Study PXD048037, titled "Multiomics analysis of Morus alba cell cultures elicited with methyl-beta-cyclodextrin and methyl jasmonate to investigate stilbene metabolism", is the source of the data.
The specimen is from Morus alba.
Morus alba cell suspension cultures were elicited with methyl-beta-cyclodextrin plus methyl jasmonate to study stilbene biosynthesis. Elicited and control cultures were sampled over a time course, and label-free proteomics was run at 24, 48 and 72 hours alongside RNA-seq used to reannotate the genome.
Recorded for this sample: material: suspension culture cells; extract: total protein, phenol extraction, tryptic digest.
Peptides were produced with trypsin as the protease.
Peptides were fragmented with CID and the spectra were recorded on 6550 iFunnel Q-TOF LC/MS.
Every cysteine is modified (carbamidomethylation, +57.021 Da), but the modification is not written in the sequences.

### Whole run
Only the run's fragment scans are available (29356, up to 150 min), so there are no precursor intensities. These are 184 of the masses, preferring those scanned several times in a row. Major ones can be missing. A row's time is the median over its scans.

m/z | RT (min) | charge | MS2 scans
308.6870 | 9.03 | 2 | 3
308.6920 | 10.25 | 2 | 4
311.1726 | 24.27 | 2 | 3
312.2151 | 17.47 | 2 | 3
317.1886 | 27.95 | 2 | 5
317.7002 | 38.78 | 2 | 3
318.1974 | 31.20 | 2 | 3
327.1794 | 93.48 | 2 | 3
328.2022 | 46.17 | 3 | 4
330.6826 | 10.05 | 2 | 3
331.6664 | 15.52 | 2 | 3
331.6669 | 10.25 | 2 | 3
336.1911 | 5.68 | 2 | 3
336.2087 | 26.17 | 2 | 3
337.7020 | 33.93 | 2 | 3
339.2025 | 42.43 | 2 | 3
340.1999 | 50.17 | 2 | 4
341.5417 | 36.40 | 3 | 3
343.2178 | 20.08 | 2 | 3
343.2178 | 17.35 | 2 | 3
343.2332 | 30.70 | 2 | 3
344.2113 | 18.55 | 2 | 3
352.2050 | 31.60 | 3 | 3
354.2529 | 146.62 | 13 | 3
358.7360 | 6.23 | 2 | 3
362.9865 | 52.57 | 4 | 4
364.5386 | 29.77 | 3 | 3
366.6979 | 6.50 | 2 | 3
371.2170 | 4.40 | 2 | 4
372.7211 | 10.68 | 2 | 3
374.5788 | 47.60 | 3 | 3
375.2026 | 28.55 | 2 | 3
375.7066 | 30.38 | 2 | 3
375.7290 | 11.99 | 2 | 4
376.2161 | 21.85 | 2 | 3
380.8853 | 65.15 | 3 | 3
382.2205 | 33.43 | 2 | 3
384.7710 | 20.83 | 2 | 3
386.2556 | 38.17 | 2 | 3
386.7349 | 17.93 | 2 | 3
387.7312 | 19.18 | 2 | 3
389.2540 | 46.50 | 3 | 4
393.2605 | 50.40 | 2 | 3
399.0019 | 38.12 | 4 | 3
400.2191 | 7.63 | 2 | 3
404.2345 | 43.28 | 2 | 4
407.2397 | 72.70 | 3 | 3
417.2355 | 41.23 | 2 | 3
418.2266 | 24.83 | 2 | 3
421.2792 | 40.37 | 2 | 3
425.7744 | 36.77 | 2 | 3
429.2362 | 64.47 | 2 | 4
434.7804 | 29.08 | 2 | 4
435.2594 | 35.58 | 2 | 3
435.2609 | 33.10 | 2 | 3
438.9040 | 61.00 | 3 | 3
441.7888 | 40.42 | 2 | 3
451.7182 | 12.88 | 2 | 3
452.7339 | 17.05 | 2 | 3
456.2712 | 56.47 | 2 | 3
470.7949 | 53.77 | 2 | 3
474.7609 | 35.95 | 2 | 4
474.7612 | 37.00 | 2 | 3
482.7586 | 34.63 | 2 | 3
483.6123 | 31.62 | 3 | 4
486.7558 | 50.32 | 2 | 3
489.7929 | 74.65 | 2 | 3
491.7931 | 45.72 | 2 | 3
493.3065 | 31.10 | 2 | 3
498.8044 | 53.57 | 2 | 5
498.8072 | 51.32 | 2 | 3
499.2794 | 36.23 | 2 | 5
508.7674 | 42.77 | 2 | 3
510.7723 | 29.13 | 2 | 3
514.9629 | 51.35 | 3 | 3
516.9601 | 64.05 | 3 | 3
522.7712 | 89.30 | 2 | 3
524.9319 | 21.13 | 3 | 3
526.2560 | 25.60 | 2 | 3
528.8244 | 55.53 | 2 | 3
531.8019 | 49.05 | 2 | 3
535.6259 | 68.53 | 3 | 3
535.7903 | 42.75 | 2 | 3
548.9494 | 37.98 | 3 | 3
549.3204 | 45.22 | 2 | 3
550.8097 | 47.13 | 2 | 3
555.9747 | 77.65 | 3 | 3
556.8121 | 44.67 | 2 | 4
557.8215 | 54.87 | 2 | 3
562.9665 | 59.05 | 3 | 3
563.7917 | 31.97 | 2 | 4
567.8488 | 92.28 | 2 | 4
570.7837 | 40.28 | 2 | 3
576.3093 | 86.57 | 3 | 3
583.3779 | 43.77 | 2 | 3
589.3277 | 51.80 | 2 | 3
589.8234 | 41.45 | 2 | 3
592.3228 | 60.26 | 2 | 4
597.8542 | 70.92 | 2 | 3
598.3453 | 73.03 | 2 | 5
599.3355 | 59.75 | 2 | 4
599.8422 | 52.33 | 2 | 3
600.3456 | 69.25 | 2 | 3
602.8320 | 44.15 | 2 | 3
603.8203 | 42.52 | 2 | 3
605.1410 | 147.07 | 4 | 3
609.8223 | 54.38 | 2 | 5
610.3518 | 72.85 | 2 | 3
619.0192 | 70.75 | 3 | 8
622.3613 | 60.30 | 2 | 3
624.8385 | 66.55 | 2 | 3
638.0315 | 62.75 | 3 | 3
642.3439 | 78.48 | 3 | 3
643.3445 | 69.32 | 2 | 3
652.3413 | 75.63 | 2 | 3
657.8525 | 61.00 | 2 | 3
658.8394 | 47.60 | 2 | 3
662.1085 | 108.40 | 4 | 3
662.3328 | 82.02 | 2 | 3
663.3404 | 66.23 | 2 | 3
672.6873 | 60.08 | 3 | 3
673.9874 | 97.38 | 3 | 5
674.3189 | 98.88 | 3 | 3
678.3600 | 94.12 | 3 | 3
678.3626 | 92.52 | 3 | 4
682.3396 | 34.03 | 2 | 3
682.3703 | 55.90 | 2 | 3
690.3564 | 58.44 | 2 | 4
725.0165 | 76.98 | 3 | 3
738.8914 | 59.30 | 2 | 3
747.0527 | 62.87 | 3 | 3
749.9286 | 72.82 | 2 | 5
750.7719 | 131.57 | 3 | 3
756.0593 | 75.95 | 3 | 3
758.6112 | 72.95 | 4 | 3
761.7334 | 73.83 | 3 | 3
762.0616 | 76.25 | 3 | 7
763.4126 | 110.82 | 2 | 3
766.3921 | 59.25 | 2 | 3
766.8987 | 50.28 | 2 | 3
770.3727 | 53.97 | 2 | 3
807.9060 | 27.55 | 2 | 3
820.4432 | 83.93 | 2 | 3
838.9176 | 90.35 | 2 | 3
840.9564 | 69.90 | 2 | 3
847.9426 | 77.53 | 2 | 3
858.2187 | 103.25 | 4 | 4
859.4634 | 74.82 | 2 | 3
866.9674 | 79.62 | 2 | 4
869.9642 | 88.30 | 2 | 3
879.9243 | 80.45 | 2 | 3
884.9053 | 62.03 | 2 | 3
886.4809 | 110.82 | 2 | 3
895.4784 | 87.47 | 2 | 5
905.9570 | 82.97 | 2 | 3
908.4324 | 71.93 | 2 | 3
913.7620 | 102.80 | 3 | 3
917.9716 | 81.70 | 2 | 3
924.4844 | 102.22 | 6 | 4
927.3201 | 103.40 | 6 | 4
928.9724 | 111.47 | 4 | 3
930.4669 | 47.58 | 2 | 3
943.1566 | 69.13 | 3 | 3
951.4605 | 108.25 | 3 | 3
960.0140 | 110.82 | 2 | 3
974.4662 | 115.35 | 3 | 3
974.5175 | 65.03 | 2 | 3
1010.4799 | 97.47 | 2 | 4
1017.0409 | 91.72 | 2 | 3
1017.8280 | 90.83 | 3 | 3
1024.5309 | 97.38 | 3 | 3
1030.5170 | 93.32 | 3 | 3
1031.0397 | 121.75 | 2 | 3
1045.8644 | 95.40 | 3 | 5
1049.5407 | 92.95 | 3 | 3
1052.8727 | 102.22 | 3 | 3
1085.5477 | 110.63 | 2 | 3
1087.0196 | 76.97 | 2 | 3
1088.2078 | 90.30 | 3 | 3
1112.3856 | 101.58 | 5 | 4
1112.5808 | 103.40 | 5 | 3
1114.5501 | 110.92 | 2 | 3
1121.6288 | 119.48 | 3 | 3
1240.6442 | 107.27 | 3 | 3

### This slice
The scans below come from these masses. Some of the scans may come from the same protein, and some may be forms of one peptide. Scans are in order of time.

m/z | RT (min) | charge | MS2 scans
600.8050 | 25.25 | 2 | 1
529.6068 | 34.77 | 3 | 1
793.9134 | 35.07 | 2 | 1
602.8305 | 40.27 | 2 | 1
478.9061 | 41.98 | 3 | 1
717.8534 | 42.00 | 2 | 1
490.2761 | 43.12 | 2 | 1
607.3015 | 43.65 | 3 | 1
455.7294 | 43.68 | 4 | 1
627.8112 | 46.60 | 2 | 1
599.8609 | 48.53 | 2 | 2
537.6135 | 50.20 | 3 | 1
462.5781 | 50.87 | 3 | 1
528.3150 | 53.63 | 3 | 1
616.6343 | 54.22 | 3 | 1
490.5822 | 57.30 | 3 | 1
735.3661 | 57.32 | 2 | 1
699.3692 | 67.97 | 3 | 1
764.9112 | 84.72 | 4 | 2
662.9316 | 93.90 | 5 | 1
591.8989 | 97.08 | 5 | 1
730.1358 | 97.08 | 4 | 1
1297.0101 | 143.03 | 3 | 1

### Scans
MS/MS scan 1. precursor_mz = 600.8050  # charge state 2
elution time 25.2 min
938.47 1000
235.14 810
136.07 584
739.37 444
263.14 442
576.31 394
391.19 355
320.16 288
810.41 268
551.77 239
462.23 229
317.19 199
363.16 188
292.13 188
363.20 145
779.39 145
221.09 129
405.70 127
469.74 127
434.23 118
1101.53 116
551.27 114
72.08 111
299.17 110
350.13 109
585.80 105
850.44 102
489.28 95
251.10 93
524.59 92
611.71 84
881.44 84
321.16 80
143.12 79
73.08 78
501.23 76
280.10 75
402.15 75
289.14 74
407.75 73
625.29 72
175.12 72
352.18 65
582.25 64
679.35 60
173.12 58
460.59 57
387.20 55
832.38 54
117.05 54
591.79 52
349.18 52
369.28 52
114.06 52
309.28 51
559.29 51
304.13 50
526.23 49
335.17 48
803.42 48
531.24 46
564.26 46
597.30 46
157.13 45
Sequences that fit:
- VYGAAYSTAAAR | 99%
Source protein: glutathione transferase (L484_009075, W9QWQ9, Morus notabilis)
Fragment annotation: 175.12 [y1 +R], 317.19 [y3 +AA], 489.28 [y5 +TA], 576.31 [y6 +S], 739.37 [y7 +Y], 810.41 [y8 +A], 881.44 [y9 +A], 938.47 [y10 +G], 469.74 [y10^2], 1101.53 [y11 +Y], 551.27 [y11^2], 263.14 [b2 +VY], 320.16 [b3 +G], 391.19 [b4 +A], 462.23 [b5 +A], 625.29 [b6 +Y], 559.29 [y6-NH3], 235.14 [a2], 363.20 [a4], 597.30 [a6], 591.79 [parent-H2O^2], 251.10 [internal YS], 292.13 [internal YGA], 363.16 [internal YGAA], 72.08 [immonium V], 136.07 [immonium Y]

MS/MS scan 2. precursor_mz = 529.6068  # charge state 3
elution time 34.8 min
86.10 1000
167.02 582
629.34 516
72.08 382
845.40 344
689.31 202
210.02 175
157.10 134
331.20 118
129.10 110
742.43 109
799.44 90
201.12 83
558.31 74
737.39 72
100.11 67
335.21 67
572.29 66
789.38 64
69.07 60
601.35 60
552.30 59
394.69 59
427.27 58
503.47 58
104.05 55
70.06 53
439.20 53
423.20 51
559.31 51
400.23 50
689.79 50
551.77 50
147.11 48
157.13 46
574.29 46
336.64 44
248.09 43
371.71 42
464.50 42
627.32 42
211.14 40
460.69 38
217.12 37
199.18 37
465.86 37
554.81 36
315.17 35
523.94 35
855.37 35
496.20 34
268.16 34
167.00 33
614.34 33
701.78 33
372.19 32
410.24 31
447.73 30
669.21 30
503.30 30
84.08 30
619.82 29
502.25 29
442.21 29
Sequences that fit:
- KQAVMAIGVDDQPSK | 90%
Source protein: D-3-phosphoglycerate dehydrogenase (L484_027470, W9RY65, Morus notabilis)
Fragment annotation: 331.20 [y3 +PSK], 574.29 [y5 +DQ], 689.31 [y6 +D], 394.69 [y7^2 +V], 845.40 [y8 +G], 423.20 [y8^2], 427.27 [b4], 558.31 [b5 +M], 629.34 [b6 +A], 315.17 [b6^2], 742.43 [b7 +I], 371.71 [b7^2], 799.44 [b8 +G], 400.23 [b8^2], 129.10 [y1-H2O], 217.12 [y2-NH3], 157.10 [y3-H2O^2], 410.24 [b4-NH3], 619.82 [b12-H2O^2], 601.35 [a6], 523.94 [parent-NH3^3], 70.06 [immonium P], 72.08 [immonium V], 84.08 [immonium K-NH3], 86.10 [immonium L/I], 104.05 [immonium M]

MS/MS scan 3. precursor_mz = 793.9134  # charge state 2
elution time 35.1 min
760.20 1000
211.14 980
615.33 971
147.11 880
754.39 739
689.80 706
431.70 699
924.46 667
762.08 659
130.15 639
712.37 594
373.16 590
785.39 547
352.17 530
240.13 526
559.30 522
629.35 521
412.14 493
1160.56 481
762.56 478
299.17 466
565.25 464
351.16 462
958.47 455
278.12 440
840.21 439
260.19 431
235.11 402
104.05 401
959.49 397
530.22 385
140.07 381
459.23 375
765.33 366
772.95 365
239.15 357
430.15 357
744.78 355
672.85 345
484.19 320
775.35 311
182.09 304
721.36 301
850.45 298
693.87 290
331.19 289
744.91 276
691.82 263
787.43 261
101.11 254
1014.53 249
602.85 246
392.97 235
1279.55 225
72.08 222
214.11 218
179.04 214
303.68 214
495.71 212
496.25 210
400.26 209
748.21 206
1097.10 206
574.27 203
The same neutral mass as scan 2, at another charge and at about the same time. Recurring here: that scan's b6, y3 and y5.
Sequences that fit:
- KQAVMAIGVDDQPSK | 90%
Source protein: D-3-phosphoglycerate dehydrogenase (L484_027470, W9RY65, Morus notabilis)
Fragment annotation: 147.11 [y1 +K], 331.19 [y3 +PS], 574.27 [y5 +DQ], 958.47 [y9], 1160.56 [y11 +MA], 629.35 [b6], 721.36 [y14-NH3^2], 239.15 [b2-H2O], 240.13 [b2-NH3], 101.11 [a1], 785.39 [parent-NH3^2], 72.08 [immonium V]

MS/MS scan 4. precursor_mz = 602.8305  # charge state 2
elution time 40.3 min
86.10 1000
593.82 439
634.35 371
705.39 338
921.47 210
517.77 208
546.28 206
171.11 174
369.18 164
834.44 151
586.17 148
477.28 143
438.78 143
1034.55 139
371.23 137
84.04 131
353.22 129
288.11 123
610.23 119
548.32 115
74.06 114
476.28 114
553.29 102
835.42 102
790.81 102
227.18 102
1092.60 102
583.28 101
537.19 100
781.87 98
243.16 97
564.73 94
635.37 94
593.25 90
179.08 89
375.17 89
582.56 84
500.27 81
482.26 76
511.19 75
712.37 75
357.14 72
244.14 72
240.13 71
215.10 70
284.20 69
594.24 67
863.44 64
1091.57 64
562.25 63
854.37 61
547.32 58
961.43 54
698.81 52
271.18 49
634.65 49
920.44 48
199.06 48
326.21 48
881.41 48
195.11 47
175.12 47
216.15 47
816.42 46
Sequences that fit:
- IGLSEASASTIR | 99%
Source protein: NADP-dependent oxidoreductase domain-containing protein (L484_021750, W9RWG0, Morus notabilis)
Fragment annotation: 175.12 [y1 +R], 476.28 [y4 +STI], 547.32 [y5 +A], 634.35 [y6 +S], 705.39 [y7 +A], 834.44 [y8 +E], 921.47 [y9 +S], 1034.55 [y10 +L], 517.77 [y10^2], 1091.57 [y11 +G], 546.28 [y11^2], 171.11 [b2 +IG], 284.20 [b3 +L], 371.23 [b4 +S], 500.27 [b5 +E], 816.42 [b9], 271.18 [y2-NH3], 353.22 [b4-H2O], 482.26 [b5-H2O], 593.82 [parent-H2O^2], 74.06 [immonium T], 86.10 [immonium L/I]

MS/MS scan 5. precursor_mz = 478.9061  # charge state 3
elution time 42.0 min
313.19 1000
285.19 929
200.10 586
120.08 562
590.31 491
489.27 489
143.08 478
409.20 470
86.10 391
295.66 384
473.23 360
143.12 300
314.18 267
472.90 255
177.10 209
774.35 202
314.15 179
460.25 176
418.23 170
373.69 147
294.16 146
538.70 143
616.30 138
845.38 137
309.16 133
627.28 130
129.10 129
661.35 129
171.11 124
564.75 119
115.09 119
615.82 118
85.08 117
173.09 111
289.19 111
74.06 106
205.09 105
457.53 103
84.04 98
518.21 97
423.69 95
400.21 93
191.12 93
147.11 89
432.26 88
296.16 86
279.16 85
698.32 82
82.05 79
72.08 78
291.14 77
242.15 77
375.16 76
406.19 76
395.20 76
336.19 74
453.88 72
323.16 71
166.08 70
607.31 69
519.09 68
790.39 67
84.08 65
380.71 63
Sequences that fit:
- GFGHVEFATAEAAK | 99%
Source protein: RRM domain-containing protein (L484_018090, W9R5T2, Morus notabilis)
Fragment annotation: 147.11 [y1 +K], 74.06 [y1^2], 289.19 [y3 +AA], 418.23 [y4 +E], 489.27 [y5 +A], 590.31 [y6 +T], 295.66 [y6^2], 661.35 [y7 +A], 615.82 [y12^2], 627.28 [b6], 314.15 [b6^2], 774.35 [b7 +F], 845.38 [b8 +A], 129.10 [y1-H2O], 564.75 [b11-H2O^2], 177.10 [a2], 472.90 [parent-H2O^3], 473.23 [parent-NH3^3], 294.16 [internal GHV], 72.08 [immonium V], 84.04 [immonium E-H2O], 120.08 [immonium F]

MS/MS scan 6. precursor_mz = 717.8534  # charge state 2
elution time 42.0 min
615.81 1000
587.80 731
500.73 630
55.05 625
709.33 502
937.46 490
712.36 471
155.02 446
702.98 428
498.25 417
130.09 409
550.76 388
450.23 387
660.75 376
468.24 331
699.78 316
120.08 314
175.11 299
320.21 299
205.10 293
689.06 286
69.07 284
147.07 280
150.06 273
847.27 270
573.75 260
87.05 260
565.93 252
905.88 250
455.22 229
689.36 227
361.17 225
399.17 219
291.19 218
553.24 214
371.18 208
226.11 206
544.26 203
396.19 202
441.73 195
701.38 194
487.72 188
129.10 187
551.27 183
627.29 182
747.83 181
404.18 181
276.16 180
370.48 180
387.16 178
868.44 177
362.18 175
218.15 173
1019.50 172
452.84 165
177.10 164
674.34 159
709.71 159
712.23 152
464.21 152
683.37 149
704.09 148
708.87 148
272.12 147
Sequences that fit:
- GFGHVEFATAEAAK | 90%
Source protein: RRM domain-containing protein (L484_018090, W9R5T2, Morus notabilis)
Fragment annotation: 218.15 [y2 +AK], 937.46 [y9], 615.81 [y12^2 +GHV], 205.10 [b2 +GF], 399.17 [b4 +GH], 498.25 [b5 +V], 627.29 [b6 +E], 573.75 [b11^2], 129.10 [y1-H2O], 130.09 [y1-NH3], 1019.50 [y10-NH3], 177.10 [a2], 709.33 [parent-NH3^2], 272.12 [internal AEA], 120.08 [immonium F]

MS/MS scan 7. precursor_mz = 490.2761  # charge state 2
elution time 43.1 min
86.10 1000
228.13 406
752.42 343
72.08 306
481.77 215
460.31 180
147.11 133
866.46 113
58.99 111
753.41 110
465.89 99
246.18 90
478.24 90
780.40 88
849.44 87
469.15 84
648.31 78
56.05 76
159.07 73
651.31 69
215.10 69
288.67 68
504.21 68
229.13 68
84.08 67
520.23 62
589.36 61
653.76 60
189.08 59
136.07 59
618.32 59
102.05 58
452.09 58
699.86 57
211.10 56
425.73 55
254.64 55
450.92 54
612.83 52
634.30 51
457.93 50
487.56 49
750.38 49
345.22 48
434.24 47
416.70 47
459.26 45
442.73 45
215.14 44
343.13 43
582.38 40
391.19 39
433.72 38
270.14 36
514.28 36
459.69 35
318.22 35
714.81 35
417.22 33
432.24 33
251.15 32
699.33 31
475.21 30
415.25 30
Sequences that fit:
- LNYELTVK | 99%
Source protein: glutathione transferase (L484_009075, W9QWQ9, Morus notabilis)
Fragment annotation: 147.11 [y1 +K], 246.18 [y2 +V], 460.31 [y4 +LT], 589.36 [y5 +E], 752.42 [y6 +Y], 866.46 [y7 +N], 228.13 [b2 +LN], 391.19 [b3 +Y], 849.44 [y7-NH3], 211.10 [b2-NH3], 481.77 [parent-NH3^2], 72.08 [immonium V], 86.10 [immonium L/I], 136.07 [immonium Y]

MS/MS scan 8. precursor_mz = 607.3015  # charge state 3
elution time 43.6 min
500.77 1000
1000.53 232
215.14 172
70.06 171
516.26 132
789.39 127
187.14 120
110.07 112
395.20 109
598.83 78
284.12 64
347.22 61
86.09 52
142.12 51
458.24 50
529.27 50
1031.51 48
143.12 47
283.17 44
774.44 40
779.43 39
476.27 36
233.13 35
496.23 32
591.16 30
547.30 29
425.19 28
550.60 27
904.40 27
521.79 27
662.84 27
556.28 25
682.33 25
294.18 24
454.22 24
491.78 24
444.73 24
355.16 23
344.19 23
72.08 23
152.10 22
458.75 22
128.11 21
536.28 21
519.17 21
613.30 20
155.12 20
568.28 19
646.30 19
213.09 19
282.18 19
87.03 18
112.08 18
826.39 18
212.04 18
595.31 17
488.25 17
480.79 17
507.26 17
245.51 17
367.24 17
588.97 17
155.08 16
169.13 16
Sequences that fit:
- GLGMHVIAHDPYAPADR | 90%
Source protein: D-3-phosphoglycerate dehydrogenase (L484_027470, W9RY65, Morus notabilis)
Fragment annotation: 458.24 [y4], 529.27 [y5 +A], 789.39 [y7 +PY], 395.20 [y7^2], 904.40 [y8 +D], 613.30 [y11^2 +IAH], 662.84 [y12^2 +V], 550.60 [y15^3 +GMH], 496.23 [b5], 595.31 [b6 +V], 779.43 [b8 +IA], 458.75 [b9^2 +H], 1031.51 [b10 +D], 516.26 [b10^2], 507.26 [b10-H2O^2], 143.12 [a2], 284.12 [internal PAD], 355.16 [internal APAD], 70.06 [immonium P], 72.08 [immonium V], 86.09 [immonium L/I], 110.07 [immonium H]

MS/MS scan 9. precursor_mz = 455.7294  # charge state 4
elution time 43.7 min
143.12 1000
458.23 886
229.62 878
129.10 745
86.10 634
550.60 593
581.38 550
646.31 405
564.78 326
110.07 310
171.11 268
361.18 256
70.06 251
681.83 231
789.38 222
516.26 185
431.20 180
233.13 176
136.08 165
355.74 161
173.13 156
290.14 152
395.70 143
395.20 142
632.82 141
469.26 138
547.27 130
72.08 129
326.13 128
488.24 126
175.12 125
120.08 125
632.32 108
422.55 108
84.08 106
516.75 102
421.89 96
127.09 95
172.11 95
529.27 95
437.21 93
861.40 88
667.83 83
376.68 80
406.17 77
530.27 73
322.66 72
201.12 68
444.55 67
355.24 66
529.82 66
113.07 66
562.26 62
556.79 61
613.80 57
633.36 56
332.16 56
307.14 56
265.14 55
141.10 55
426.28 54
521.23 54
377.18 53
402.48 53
Sequences that fit:
- GLGMHIVAHDPYAPADR | 75%
- GLGMHVIAHDPYAPADR | 15%
More than one sequence is compatible with the scan.
Fragment annotation, assuming the first: 175.12 [y1 +R], 290.14 [y2 +D], 361.18 [y3 +A], 458.23 [y4 +P], 229.62 [y4^2], 529.27 [y5 +A], 265.14 [y5^2], 789.38 [y7 +PY], 395.20 [y7^2], 521.23 [y9^2 +HD], 550.60 [y15^3], 171.11 [b2 +GL], 516.26 [b10^2], 564.78 [b11^2 +P], 646.31 [b12^2 +Y], 681.83 [b13^2 +A], 143.12 [a2], 326.13 [internal GMH], 332.16 [internal PYA], 70.06 [immonium P], 72.08 [immonium V], 86.10 [immonium L/I], 110.07 [immonium H], 136.08 [immonium Y], 395.70 [y7^2 iso1]

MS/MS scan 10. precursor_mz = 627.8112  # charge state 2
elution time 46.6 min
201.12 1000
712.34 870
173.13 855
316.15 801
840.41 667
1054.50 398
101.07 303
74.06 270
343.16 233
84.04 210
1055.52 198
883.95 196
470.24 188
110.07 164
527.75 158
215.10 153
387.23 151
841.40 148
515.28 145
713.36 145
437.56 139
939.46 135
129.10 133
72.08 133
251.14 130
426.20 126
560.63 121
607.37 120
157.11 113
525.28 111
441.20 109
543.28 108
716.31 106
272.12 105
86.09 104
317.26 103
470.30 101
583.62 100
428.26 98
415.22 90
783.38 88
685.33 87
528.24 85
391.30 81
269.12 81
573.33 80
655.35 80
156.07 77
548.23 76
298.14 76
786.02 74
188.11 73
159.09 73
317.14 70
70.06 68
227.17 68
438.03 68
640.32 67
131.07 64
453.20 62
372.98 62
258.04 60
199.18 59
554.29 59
Sequences that fit:
- TVDVGAPQLSMH | 99%
Source protein: Aspartyl aminopeptidase (L484_002684, W9S8L4, Morus notabilis)
Fragment annotation: 156.07 [y1 +H], 712.34 [y6], 783.38 [y7 +A], 840.41 [y8 +G], 939.46 [y9 +V], 470.24 [y9^2], 1054.50 [y10 +D], 527.75 [y10^2], 201.12 [b2 +TV], 316.15 [b3 +D], 415.22 [b4 +V], 543.28 [b6 +GA], 640.32 [b7 +P], 298.14 [b3-H2O], 74.06 [a1], 173.13 [a2], 515.28 [a6], 272.12 [internal DVG], 343.16 [internal DVGA], 70.06 [immonium P], 72.08 [immonium V], 84.04 [immonium Q-NH3], 86.09 [immonium L/I], 101.07 [immonium Q], 110.07 [immonium H]

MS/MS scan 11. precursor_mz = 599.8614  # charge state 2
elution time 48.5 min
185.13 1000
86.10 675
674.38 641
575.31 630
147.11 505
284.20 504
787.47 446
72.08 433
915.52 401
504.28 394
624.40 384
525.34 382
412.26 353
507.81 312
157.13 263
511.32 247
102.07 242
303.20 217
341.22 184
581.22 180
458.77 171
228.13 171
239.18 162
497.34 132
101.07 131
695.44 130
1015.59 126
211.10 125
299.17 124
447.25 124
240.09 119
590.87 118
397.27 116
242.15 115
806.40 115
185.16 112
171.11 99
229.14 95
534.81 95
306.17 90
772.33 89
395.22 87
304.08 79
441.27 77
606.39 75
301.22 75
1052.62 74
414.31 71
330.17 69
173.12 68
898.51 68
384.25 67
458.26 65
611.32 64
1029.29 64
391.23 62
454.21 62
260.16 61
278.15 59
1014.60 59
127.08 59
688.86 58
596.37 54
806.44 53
Sequences that fit:
- LAVQLVAGGSGVK | 99%
Source protein: D-3-phosphoglycerate dehydrogenase (L484_027470, W9RY65, Morus notabilis)
Fragment annotation: 303.20 [y3 +GVK], 447.25 [y5 +GS], 504.28 [y6 +G], 575.31 [y7 +A], 674.38 [y8 +V], 787.47 [y9 +L], 915.52 [y10 +Q], 458.26 [y10^2], 1014.60 [y11 +V], 507.81 [y11^2], 185.13 [b2 +LA], 284.20 [b3 +V], 412.26 [b4 +Q], 525.34 [b5 +L], 624.40 [b6 +V], 695.44 [b7 +A], 1052.62 [b12], 898.51 [y10-NH3], 534.81 [y12-NH3^2], 606.39 [b6-H2O], 497.34 [a5], 590.87 [parent-H2O^2], 171.11 [internal AV], 228.13 [internal VQ], 72.08 [immonium V], 86.10 [immonium L/I]

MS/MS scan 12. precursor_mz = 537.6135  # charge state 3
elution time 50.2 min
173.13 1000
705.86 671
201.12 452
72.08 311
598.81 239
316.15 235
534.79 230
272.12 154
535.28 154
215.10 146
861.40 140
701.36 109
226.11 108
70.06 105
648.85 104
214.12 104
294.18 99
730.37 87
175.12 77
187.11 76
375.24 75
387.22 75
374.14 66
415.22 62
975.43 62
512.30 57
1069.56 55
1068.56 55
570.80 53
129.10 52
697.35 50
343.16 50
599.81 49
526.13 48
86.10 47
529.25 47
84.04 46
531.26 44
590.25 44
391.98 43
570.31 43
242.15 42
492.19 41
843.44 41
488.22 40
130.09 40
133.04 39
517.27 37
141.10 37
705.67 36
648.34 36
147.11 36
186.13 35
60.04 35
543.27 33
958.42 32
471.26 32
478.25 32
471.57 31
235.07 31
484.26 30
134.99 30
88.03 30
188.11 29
Against scan 10, the neutral mass is about 356.21 Da heavier. The peaks in common include that scan's b2, b3, b4 and b6. Moved by the same mass, divided by the ion's charge: scan 10's y6 to 1068.56 (y9 here), y9^2 to 648.34 (y12^2 here), y10^2 to 705.86 (y13^2 here).
Sequences that fit:
- TVDVGAPQLSMHSIR | 99%
Source protein: Aspartyl aminopeptidase (L484_002684, W9S8L4, Morus notabilis)
Fragment annotation: 175.12 [y1 +R], 375.24 [y3 +SI], 512.30 [y4 +H], 730.37 [y6 +SM], 843.44 [y7 +L], 1068.56 [y9 +PQ], 534.79 [y9^2], 570.31 [y10^2 +A], 598.81 [y11^2 +G], 648.34 [y12^2 +V], 705.86 [y13^2 +D], 201.12 [b2 +TV], 316.15 [b3 +D], 415.22 [b4 +V], 543.27 [b6 +GA], 697.35 [y13-NH3^2], 173.13 [a2], 387.22 [a4], 187.11 [internal VD-CO], 215.10 [internal VD], 242.15 [internal QL], 272.12 [internal DVG], 70.06 [immonium P], 72.08 [immonium V], 84.04 [immonium Q-NH3], 86.10 [immonium L/I], 1069.56 [y9 iso1]

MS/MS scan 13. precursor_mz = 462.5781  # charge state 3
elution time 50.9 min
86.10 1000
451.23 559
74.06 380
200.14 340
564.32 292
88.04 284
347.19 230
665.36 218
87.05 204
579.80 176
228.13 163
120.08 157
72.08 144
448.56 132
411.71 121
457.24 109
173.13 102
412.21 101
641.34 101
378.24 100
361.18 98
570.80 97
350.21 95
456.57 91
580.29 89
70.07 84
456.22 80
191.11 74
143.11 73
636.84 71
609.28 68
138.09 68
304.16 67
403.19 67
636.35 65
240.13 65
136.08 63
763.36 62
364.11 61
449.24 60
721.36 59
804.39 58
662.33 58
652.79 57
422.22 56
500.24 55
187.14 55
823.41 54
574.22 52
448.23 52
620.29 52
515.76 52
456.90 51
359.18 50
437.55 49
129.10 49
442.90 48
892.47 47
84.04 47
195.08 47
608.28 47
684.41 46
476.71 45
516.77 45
Sequences that fit:
- NLEHNITIFER | 99%
Source protein: NADP-dependent oxidoreductase domain-containing protein (L484_021750, W9RWG0, Morus notabilis)
Fragment annotation: 304.16 [y2 +ER], 451.23 [y3 +F], 564.32 [y4 +I], 665.36 [y5 +T], 892.47 [y7 +NI], 579.80 [y9^2 +EH], 228.13 [b2 +NL], 608.28 [b5 +EHN], 721.36 [b6 +I], 411.71 [b7^2 +T], 570.80 [y9-H2O^2], 804.39 [b7-H2O], 403.19 [b7-NH3^2], 87.05 [a1], 200.14 [a2], 456.57 [parent-H2O^3], 456.90 [parent-NH3^3], 74.06 [immonium T], 86.10 [immonium L/I], 120.08 [immonium F]

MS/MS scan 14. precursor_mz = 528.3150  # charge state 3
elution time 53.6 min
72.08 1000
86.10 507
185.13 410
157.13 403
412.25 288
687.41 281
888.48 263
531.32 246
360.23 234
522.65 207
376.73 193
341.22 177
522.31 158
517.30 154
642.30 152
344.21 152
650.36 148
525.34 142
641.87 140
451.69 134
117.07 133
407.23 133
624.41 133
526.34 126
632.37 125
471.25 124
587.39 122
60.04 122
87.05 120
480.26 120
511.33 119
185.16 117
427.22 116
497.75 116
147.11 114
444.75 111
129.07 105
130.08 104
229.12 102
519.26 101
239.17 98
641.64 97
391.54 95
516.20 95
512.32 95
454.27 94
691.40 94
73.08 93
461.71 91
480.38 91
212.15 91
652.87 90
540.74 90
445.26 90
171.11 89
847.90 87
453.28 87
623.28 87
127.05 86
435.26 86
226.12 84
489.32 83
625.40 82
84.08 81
Compared with scan 11, this peptide measures about 384.21 Da heavier. Shared peaks include scan 11's b2, b4, b5 and b6. Moved by the same mass, divided by the ion's charge: scan 11's y3 to 687.41 (y6 here), y6 to 888.48 (y9 here), y10^2 to 650.36 (y13^2 here).
Sequences that fit:
- LAVQLVAGGSGVK(+43.01)NVK | 85%
Source protein: D-3-phosphoglycerate dehydrogenase (L484_027470, W9RY65, Morus notabilis)
Fragment annotation: 147.11 [y1 +K], 360.23 [y3 +NV], 531.32 [y4 +K(+43.01)], 687.41 [y6 +GV], 344.21 [y6^2], 888.48 [y9 +GGS], 444.75 [y9^2], 480.26 [y10^2 +A], 650.36 [y13^2 +QLV], 185.13 [b2 +LA], 412.25 [b4 +VQ], 525.34 [b5 +L], 624.41 [b6 +V], 130.08 [y1-NH3], 407.23 [y8-H2O^2], 471.25 [y10-H2O^2], 157.13 [a2], 522.31 [parent-H2O^3], 129.07 [internal AG], 171.11 [internal AV], 341.22 [internal VQL], 60.04 [immonium S], 72.08 [immonium V], 84.08 [immonium K-NH3], 86.10 [immonium L/I], 87.05 [immonium N], 522.65 [parent-H2O^3 iso1]

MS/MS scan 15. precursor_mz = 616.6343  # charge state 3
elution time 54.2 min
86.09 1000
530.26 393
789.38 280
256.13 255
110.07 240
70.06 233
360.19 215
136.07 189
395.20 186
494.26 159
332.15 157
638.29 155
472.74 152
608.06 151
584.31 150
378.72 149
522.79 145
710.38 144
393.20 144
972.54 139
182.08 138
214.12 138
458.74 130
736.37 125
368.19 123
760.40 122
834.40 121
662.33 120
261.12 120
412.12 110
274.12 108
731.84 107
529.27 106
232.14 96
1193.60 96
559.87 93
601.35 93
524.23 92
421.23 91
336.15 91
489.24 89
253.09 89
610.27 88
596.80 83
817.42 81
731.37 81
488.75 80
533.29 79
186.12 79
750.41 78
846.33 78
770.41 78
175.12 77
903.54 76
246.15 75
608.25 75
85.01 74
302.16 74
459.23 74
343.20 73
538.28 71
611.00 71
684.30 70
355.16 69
Compared with scan 8, this peptide measures about 28.00 Da heavier. Shared peaks include that scan's y5, y7 and y7^2. Shifted by that mass, divided by the ion's charge: that scan's b5 to 524.23, b10^2 to 530.26.
Sequences that fit:
- (+27.99)-GLGMHVIAHDPYAPADR | 85%
Source protein: D-3-phosphoglycerate dehydrogenase (L484_027470, W9RY65, Morus notabilis)
Fragment annotation: 175.12 [y1 +R], 529.27 [y5], 789.38 [y7 +PY], 395.20 [y7^2], 731.37 [y13^2], 256.13 [b3 +(+27.99)-GLG], 524.23 [b5 +MH], 736.37 [b7 +VI], 472.74 [b9^2 +AH], 530.26 [b10^2 +D], 355.16 [internal APAD], 70.06 [immonium P], 86.09 [immonium L/I], 110.07 [immonium H], 136.07 [immonium Y]

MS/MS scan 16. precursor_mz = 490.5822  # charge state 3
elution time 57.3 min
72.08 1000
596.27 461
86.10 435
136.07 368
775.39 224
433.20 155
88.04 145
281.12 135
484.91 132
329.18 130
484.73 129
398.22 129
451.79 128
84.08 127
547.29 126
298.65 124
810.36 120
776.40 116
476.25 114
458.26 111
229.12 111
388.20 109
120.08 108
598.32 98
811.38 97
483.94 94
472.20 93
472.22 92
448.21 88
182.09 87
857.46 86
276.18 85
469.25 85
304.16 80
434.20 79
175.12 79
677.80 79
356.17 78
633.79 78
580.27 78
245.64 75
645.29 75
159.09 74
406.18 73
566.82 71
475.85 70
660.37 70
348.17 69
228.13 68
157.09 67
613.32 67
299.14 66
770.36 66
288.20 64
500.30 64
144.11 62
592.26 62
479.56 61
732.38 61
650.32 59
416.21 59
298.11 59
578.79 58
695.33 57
Sequences that fit:
- (+43.01)-FEKVLDVYEER | 40%
- FEK(+43.01)VLDVYEER | 40%
These differ only in where the modification sits.
Source protein: glutathione transferase (L484_009075, W9QWQ9, Morus notabilis), if the peptide is right
Fragment annotation, assuming the first: 175.12 [y1 +R], 304.16 [y2 +E], 433.20 [y3 +E], 596.27 [y4 +Y], 695.33 [y5 +V], 348.17 [y5^2], 810.36 [y6 +D], 547.29 [b4], 660.37 [b5 +L], 775.39 [b6 +D], 388.20 [b6^2], 484.91 [parent-NH3^3], 229.12 [internal LD], 72.08 [immonium V], 84.08 [immonium K-NH3], 86.10 [immonium L/I], 88.04 [immonium D], 120.08 [immonium F], 136.07 [immonium Y]

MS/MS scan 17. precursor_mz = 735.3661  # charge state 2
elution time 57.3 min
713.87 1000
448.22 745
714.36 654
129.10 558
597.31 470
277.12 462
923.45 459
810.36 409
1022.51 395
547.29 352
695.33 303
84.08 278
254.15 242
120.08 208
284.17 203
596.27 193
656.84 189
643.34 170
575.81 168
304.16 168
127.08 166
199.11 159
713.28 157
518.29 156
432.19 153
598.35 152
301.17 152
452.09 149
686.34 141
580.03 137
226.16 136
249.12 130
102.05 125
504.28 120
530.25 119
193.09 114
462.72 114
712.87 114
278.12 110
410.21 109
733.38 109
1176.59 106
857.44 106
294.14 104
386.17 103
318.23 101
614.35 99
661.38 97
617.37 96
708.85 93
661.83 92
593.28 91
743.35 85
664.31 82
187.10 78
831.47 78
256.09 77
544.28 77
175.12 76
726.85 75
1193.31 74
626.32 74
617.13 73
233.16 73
Sequences that fit:
- FEK(+43.01)VLDVYEER | 90%
Source protein: glutathione transferase (L484_009075, W9QWQ9, Morus notabilis)
Fragment annotation: 175.12 [y1 +R], 304.16 [y2 +E], 596.27 [y4 +YE], 695.33 [y5 +V], 810.36 [y6 +D], 923.45 [y7 +L], 1022.51 [y8 +V], 597.31 [y9^2 +K(+43.01)], 661.83 [y10^2 +E], 277.12 [b2 +FE], 448.22 [b3 +K(+43.01)], 547.29 [b4 +V], 1176.59 [y9-NH3], 530.25 [b4-NH3], 643.34 [b5-NH3], 857.44 [b7-NH3], 249.12 [a2], 726.85 [parent-NH3^2], 102.05 [immonium E], 120.08 [immonium F]

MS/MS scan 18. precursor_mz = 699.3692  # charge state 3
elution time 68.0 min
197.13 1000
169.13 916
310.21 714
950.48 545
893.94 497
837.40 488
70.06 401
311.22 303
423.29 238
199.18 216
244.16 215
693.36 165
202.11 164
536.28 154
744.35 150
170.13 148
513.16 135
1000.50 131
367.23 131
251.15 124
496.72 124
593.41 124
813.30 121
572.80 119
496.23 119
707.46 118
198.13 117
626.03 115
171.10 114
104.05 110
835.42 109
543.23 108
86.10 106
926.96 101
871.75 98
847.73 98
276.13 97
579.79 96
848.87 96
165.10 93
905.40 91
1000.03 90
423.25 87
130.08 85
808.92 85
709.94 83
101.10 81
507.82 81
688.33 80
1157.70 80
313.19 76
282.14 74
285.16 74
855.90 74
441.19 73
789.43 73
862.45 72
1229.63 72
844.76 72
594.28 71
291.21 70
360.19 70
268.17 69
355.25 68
Sequences that fit:
- PVILGLETDHSVVAEYEPK | 99%
Source protein: glutathione transferase (L484_009075, W9QWQ9, Morus notabilis)
Fragment annotation: 244.16 [y2 +PK], 536.28 [y4 +YE], 835.42 [y7 +VAE], 579.79 [y10^2 +HSV], 837.40 [y15^2], 893.94 [y16^2 +L], 950.48 [y17^2 +I], 1000.03 [y18^2 +V], 197.13 [b2 +PV], 310.21 [b3 +I], 423.29 [b4 +L], 593.41 [b6 +GL], 862.45 [b16^2], 926.96 [b17^2 +E], 572.80 [b11-H2O^2], 169.13 [a2], 693.36 [parent-H2O^3], 70.06 [immonium P], 86.10 [immonium L/I]

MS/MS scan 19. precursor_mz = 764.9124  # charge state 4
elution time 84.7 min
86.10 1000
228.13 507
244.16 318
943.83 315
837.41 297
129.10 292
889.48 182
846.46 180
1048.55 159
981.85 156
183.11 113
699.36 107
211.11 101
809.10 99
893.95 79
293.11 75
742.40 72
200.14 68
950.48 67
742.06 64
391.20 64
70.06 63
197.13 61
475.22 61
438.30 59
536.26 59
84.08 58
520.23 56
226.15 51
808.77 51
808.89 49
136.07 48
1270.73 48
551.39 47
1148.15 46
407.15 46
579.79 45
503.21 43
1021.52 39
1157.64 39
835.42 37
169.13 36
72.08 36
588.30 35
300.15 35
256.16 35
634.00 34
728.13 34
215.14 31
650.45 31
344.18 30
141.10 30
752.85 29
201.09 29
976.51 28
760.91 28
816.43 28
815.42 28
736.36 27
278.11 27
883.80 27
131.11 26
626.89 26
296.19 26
Relative to scan 18, this peptide measures about 960.53 Da heavier. Recurring here: scan 18's y2, y4, y7, y10^2, y15^2, y16^2 and y17^2. Shifted by that mass: scan 18's b2 to 1157.64 (b10 here), b3 to 1270.73 (b11 here).
Sequences that fit:
- LNYELTVKPVILGLETDHSVVAEYEPK | 99%
Source protein: glutathione transferase (L484_009075, W9QWQ9, Morus notabilis)
Fragment annotation: 244.16 [y2 +PK], 536.26 [y4 +YE], 736.36 [y6 +AE], 835.42 [y7 +V], 1021.52 [y9 +SV], 579.79 [y10^2 +H], 808.89 [y14^2], 837.41 [y15^2 +G], 893.95 [y16^2 +L], 950.48 [y17^2 +I], 634.00 [y17^3], 1048.55 [y19^2 +PV], 699.36 [y19^3], 742.06 [y20^3 +K], 808.77 [y22^3 +TV], 846.46 [y23^3 +L], 889.48 [y24^3 +E], 943.83 [y25^3 +Y], 981.85 [y26^3 +N], 228.13 [b2 +LN], 391.20 [b3 +Y], 520.23 [b4 +E], 1157.64 [b10], 1270.73 [b11 +I], 129.10 [y1-H2O], 226.15 [y2-H2O], 211.11 [b2-NH3], 503.21 [b4-NH3], 815.42 [b7-H2O], 816.43 [b7-NH3], 200.14 [a2], 169.13 [internal PV-CO], 197.13 [internal PV], 201.09 [internal AE], 215.14 [internal LT], 278.11 [internal NY], 293.11 [internal YE], 300.15 [internal GLE], 344.18 [internal ELT], 407.15 [internal NYE], 70.06 [immonium P], 72.08 [immonium V], 84.08 [immonium K-NH3], 86.10 [immonium L/I], 136.07 [immonium Y], 809.10 [y22^3 iso1]

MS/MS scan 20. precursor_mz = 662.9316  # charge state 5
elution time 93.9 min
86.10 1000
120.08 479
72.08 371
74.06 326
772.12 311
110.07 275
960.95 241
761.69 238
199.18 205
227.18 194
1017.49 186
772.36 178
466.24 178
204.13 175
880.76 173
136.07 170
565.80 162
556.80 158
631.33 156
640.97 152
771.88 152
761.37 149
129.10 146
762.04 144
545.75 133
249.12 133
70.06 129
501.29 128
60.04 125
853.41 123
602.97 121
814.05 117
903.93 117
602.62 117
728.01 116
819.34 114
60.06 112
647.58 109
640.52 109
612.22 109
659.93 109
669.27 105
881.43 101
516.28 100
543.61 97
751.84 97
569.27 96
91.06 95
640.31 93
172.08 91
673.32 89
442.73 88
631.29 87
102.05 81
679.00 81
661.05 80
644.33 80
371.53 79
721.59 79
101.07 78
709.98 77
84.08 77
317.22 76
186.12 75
Sequences that fit: unidentified

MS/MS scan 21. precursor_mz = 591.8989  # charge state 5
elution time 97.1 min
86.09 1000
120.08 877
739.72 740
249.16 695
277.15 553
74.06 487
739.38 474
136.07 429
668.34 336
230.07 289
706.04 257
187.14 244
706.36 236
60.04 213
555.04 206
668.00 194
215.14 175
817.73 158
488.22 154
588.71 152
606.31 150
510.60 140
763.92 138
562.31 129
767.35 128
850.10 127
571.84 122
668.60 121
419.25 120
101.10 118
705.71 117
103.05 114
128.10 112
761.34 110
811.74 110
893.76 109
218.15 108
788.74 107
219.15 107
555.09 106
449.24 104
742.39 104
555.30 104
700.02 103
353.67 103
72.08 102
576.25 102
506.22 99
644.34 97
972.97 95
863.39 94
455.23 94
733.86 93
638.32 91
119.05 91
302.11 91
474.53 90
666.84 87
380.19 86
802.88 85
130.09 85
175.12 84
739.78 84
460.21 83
Sequences that fit:
- YLGGDSFTLADLHHLPTIQYLLGSSAK plus a potassium ion in place of a proton (+37.956 Da), site not determined | 40%
Source protein: glutathione transferase (L484_009075, W9QWQ9, Morus notabilis), if the peptide is right
Fragment annotation: 74.06 [y1^2 +K], 218.15 [y2 +A], 449.24 [y5 +GSS], 562.31 [y6 +L], 644.34 [y17^3], 668.00 [y18^3 +A], 705.71 [y19^3 +L], 739.38 [y20^3 +T], 893.76 [y25^3], 277.15 [b2 +YL], 506.22 [b5 +GGD], 130.09 [y1-NH3], 488.22 [b5-H2O], 249.16 [a2], 187.14 [internal TL-CO], 215.14 [internal TL], 230.07 [internal GGD], 86.09 [immonium L/I], 120.08 [immonium F], 136.07 [immonium Y], 668.34 [y18^3 iso1], 706.04 [y19^3 iso1], 739.72 [y20^3 iso1]

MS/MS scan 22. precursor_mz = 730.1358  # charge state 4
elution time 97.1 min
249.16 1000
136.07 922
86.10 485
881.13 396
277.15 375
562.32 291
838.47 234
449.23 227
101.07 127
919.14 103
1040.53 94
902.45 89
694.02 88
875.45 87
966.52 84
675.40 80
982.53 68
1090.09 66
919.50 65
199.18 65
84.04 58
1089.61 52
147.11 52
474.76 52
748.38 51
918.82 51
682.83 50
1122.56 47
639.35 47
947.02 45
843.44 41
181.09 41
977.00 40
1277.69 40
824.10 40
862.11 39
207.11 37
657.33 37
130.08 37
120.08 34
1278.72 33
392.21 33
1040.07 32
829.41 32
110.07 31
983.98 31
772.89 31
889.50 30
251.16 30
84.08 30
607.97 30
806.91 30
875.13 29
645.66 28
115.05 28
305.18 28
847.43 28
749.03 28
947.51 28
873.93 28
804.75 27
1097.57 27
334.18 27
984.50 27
Sequences that fit:
- YLGGDSFTLADLHHLPTIQYLLGSSAK | 99%
Source protein: glutathione transferase (L484_009075, W9QWQ9, Morus notabilis)
Fragment annotation: 147.11 [y1 +K], 305.18 [y3 +SA], 392.21 [y4 +S], 449.23 [y5 +G], 562.32 [y6 +L], 675.40 [y7 +L], 838.47 [y8 +Y], 966.52 [y9 +Q], 1277.69 [y12 +PTI], 639.35 [y12^2], 889.50 [y16^2], 947.02 [y17^2 +D], 982.53 [y18^2 +A], 1089.61 [y20^2 +TL], 862.11 [y24^3], 881.13 [y25^3 +G], 918.82 [y26^3 +L], 277.15 [b2 +YL], 334.18 [b3 +G], 1040.53 [b19^2], 694.02 [b19^3], 748.38 [b20^3 +Y], 130.08 [y1-NH3], 474.76 [y9-H2O^2], 249.16 [a2], 84.04 [immonium Q-NH3], 86.10 [immonium L/I], 101.07 [immonium Q], 110.07 [immonium H], 120.08 [immonium F], 136.07 [immonium Y]

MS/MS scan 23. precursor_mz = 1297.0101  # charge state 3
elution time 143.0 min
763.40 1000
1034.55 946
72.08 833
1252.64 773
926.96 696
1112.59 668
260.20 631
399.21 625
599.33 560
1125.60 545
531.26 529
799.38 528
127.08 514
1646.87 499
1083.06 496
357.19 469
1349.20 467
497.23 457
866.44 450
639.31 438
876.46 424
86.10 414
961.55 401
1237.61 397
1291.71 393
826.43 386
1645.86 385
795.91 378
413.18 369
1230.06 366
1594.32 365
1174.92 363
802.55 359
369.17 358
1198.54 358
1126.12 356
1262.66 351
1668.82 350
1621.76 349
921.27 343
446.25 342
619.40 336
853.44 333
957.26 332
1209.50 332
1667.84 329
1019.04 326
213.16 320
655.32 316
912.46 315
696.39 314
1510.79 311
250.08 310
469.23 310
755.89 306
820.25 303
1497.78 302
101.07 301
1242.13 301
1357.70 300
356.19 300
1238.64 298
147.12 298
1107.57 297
Sequences that fit: not identified

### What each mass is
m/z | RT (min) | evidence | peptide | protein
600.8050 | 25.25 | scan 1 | VYGAAYSTAAAR | glutathione transferase (W9QWQ9)
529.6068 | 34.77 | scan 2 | KQAVMAIGVDDQPSK | D-3-phosphoglycerate dehydrogenase (W9RY65)
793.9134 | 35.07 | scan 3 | KQAVMAIGVDDQPSK | D-3-phosphoglycerate dehydrogenase (W9RY65)
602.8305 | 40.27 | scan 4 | IGLSEASASTIR | NADP-dependent oxidoreductase domain-containing protein (W9RWG0)
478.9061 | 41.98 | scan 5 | GFGHVEFATAEAAK | RRM domain-containing protein (W9R5T2)
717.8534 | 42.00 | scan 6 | GFGHVEFATAEAAK | RRM domain-containing protein (W9R5T2)
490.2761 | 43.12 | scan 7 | LNYELTVK | glutathione transferase (W9QWQ9)
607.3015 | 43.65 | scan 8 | GLGMHVIAHDPYAPADR | D-3-phosphoglycerate dehydrogenase (W9RY65)
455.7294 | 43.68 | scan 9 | GLGMHIVAHDPYAPADR (uncertain) | -
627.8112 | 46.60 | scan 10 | TVDVGAPQLSMH | Aspartyl aminopeptidase (W9S8L4)
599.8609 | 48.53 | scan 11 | LAVQLVAGGSGVK | D-3-phosphoglycerate dehydrogenase (W9RY65)
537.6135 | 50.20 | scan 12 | TVDVGAPQLSMHSIR | Aspartyl aminopeptidase (W9S8L4)
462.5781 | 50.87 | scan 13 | NLEHNITIFER | NADP-dependent oxidoreductase domain-containing protein (W9RWG0)
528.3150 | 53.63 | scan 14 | LAVQLVAGGSGVK(+43.01)NVK | D-3-phosphoglycerate dehydrogenase (W9RY65)
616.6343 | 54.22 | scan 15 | (+27.99)-GLGMHVIAHDPYAPADR | D-3-phosphoglycerate dehydrogenase (W9RY65)
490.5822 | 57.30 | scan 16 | (+43.01)-FEKVLDVYEER (only a guess) | glutathione transferase (W9QWQ9), if the peptide is right
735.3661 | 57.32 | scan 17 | FEK(+43.01)VLDVYEER | glutathione transferase (W9QWQ9)
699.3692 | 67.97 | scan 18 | PVILGLETDHSVVAEYEPK | glutathione transferase (W9QWQ9)
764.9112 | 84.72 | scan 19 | LNYELTVKPVILGLETDHSVVAEYEPK | glutathione transferase (W9QWQ9)
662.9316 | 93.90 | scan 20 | not assigned | -
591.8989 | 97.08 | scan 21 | YLGGDSFTLADLHHLPTIQYLLGSSAK and a potassium ion in place of a proton (+37.956 Da), position not fixed by the fragments (only a guess) | glutathione transferase (W9QWQ9), if the peptide is right
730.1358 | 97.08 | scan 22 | YLGGDSFTLADLHHLPTIQYLLGSSAK | glutathione transferase (W9QWQ9)
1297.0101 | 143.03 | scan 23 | not assigned | -

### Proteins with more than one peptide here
- Scans 1, 7, 17, 18, 19 and 22: 6 peptides of glutathione transferase (L484_009075, W9QWQ9, Morus notabilis). These scans cover residues 6-17, 115-152 and 158-184 of its 223 residues. Scans 16 and 21 may belong here too.
- Scans 2, 3, 8, 11, 14 and 15: 4 peptides of D-3-phosphoglycerate dehydrogenase (L484_027470, W9RY65, Morus notabilis). These scans cover residues 38-54, 215-230 and 386-400 of its 420 residues.
- Scans 4 and 13: 2 peptides of NADP-dependent oxidoreductase domain-containing protein (L484_021750, W9RWG0, Morus notabilis). These scans cover residues 181-192 and 266-276 of its 369 residues.
- Scans 10 and 12: 2 peptides of Aspartyl aminopeptidase (L484_002684, W9S8L4, Morus notabilis). These scans cover residues 461-475 of its 507 residues.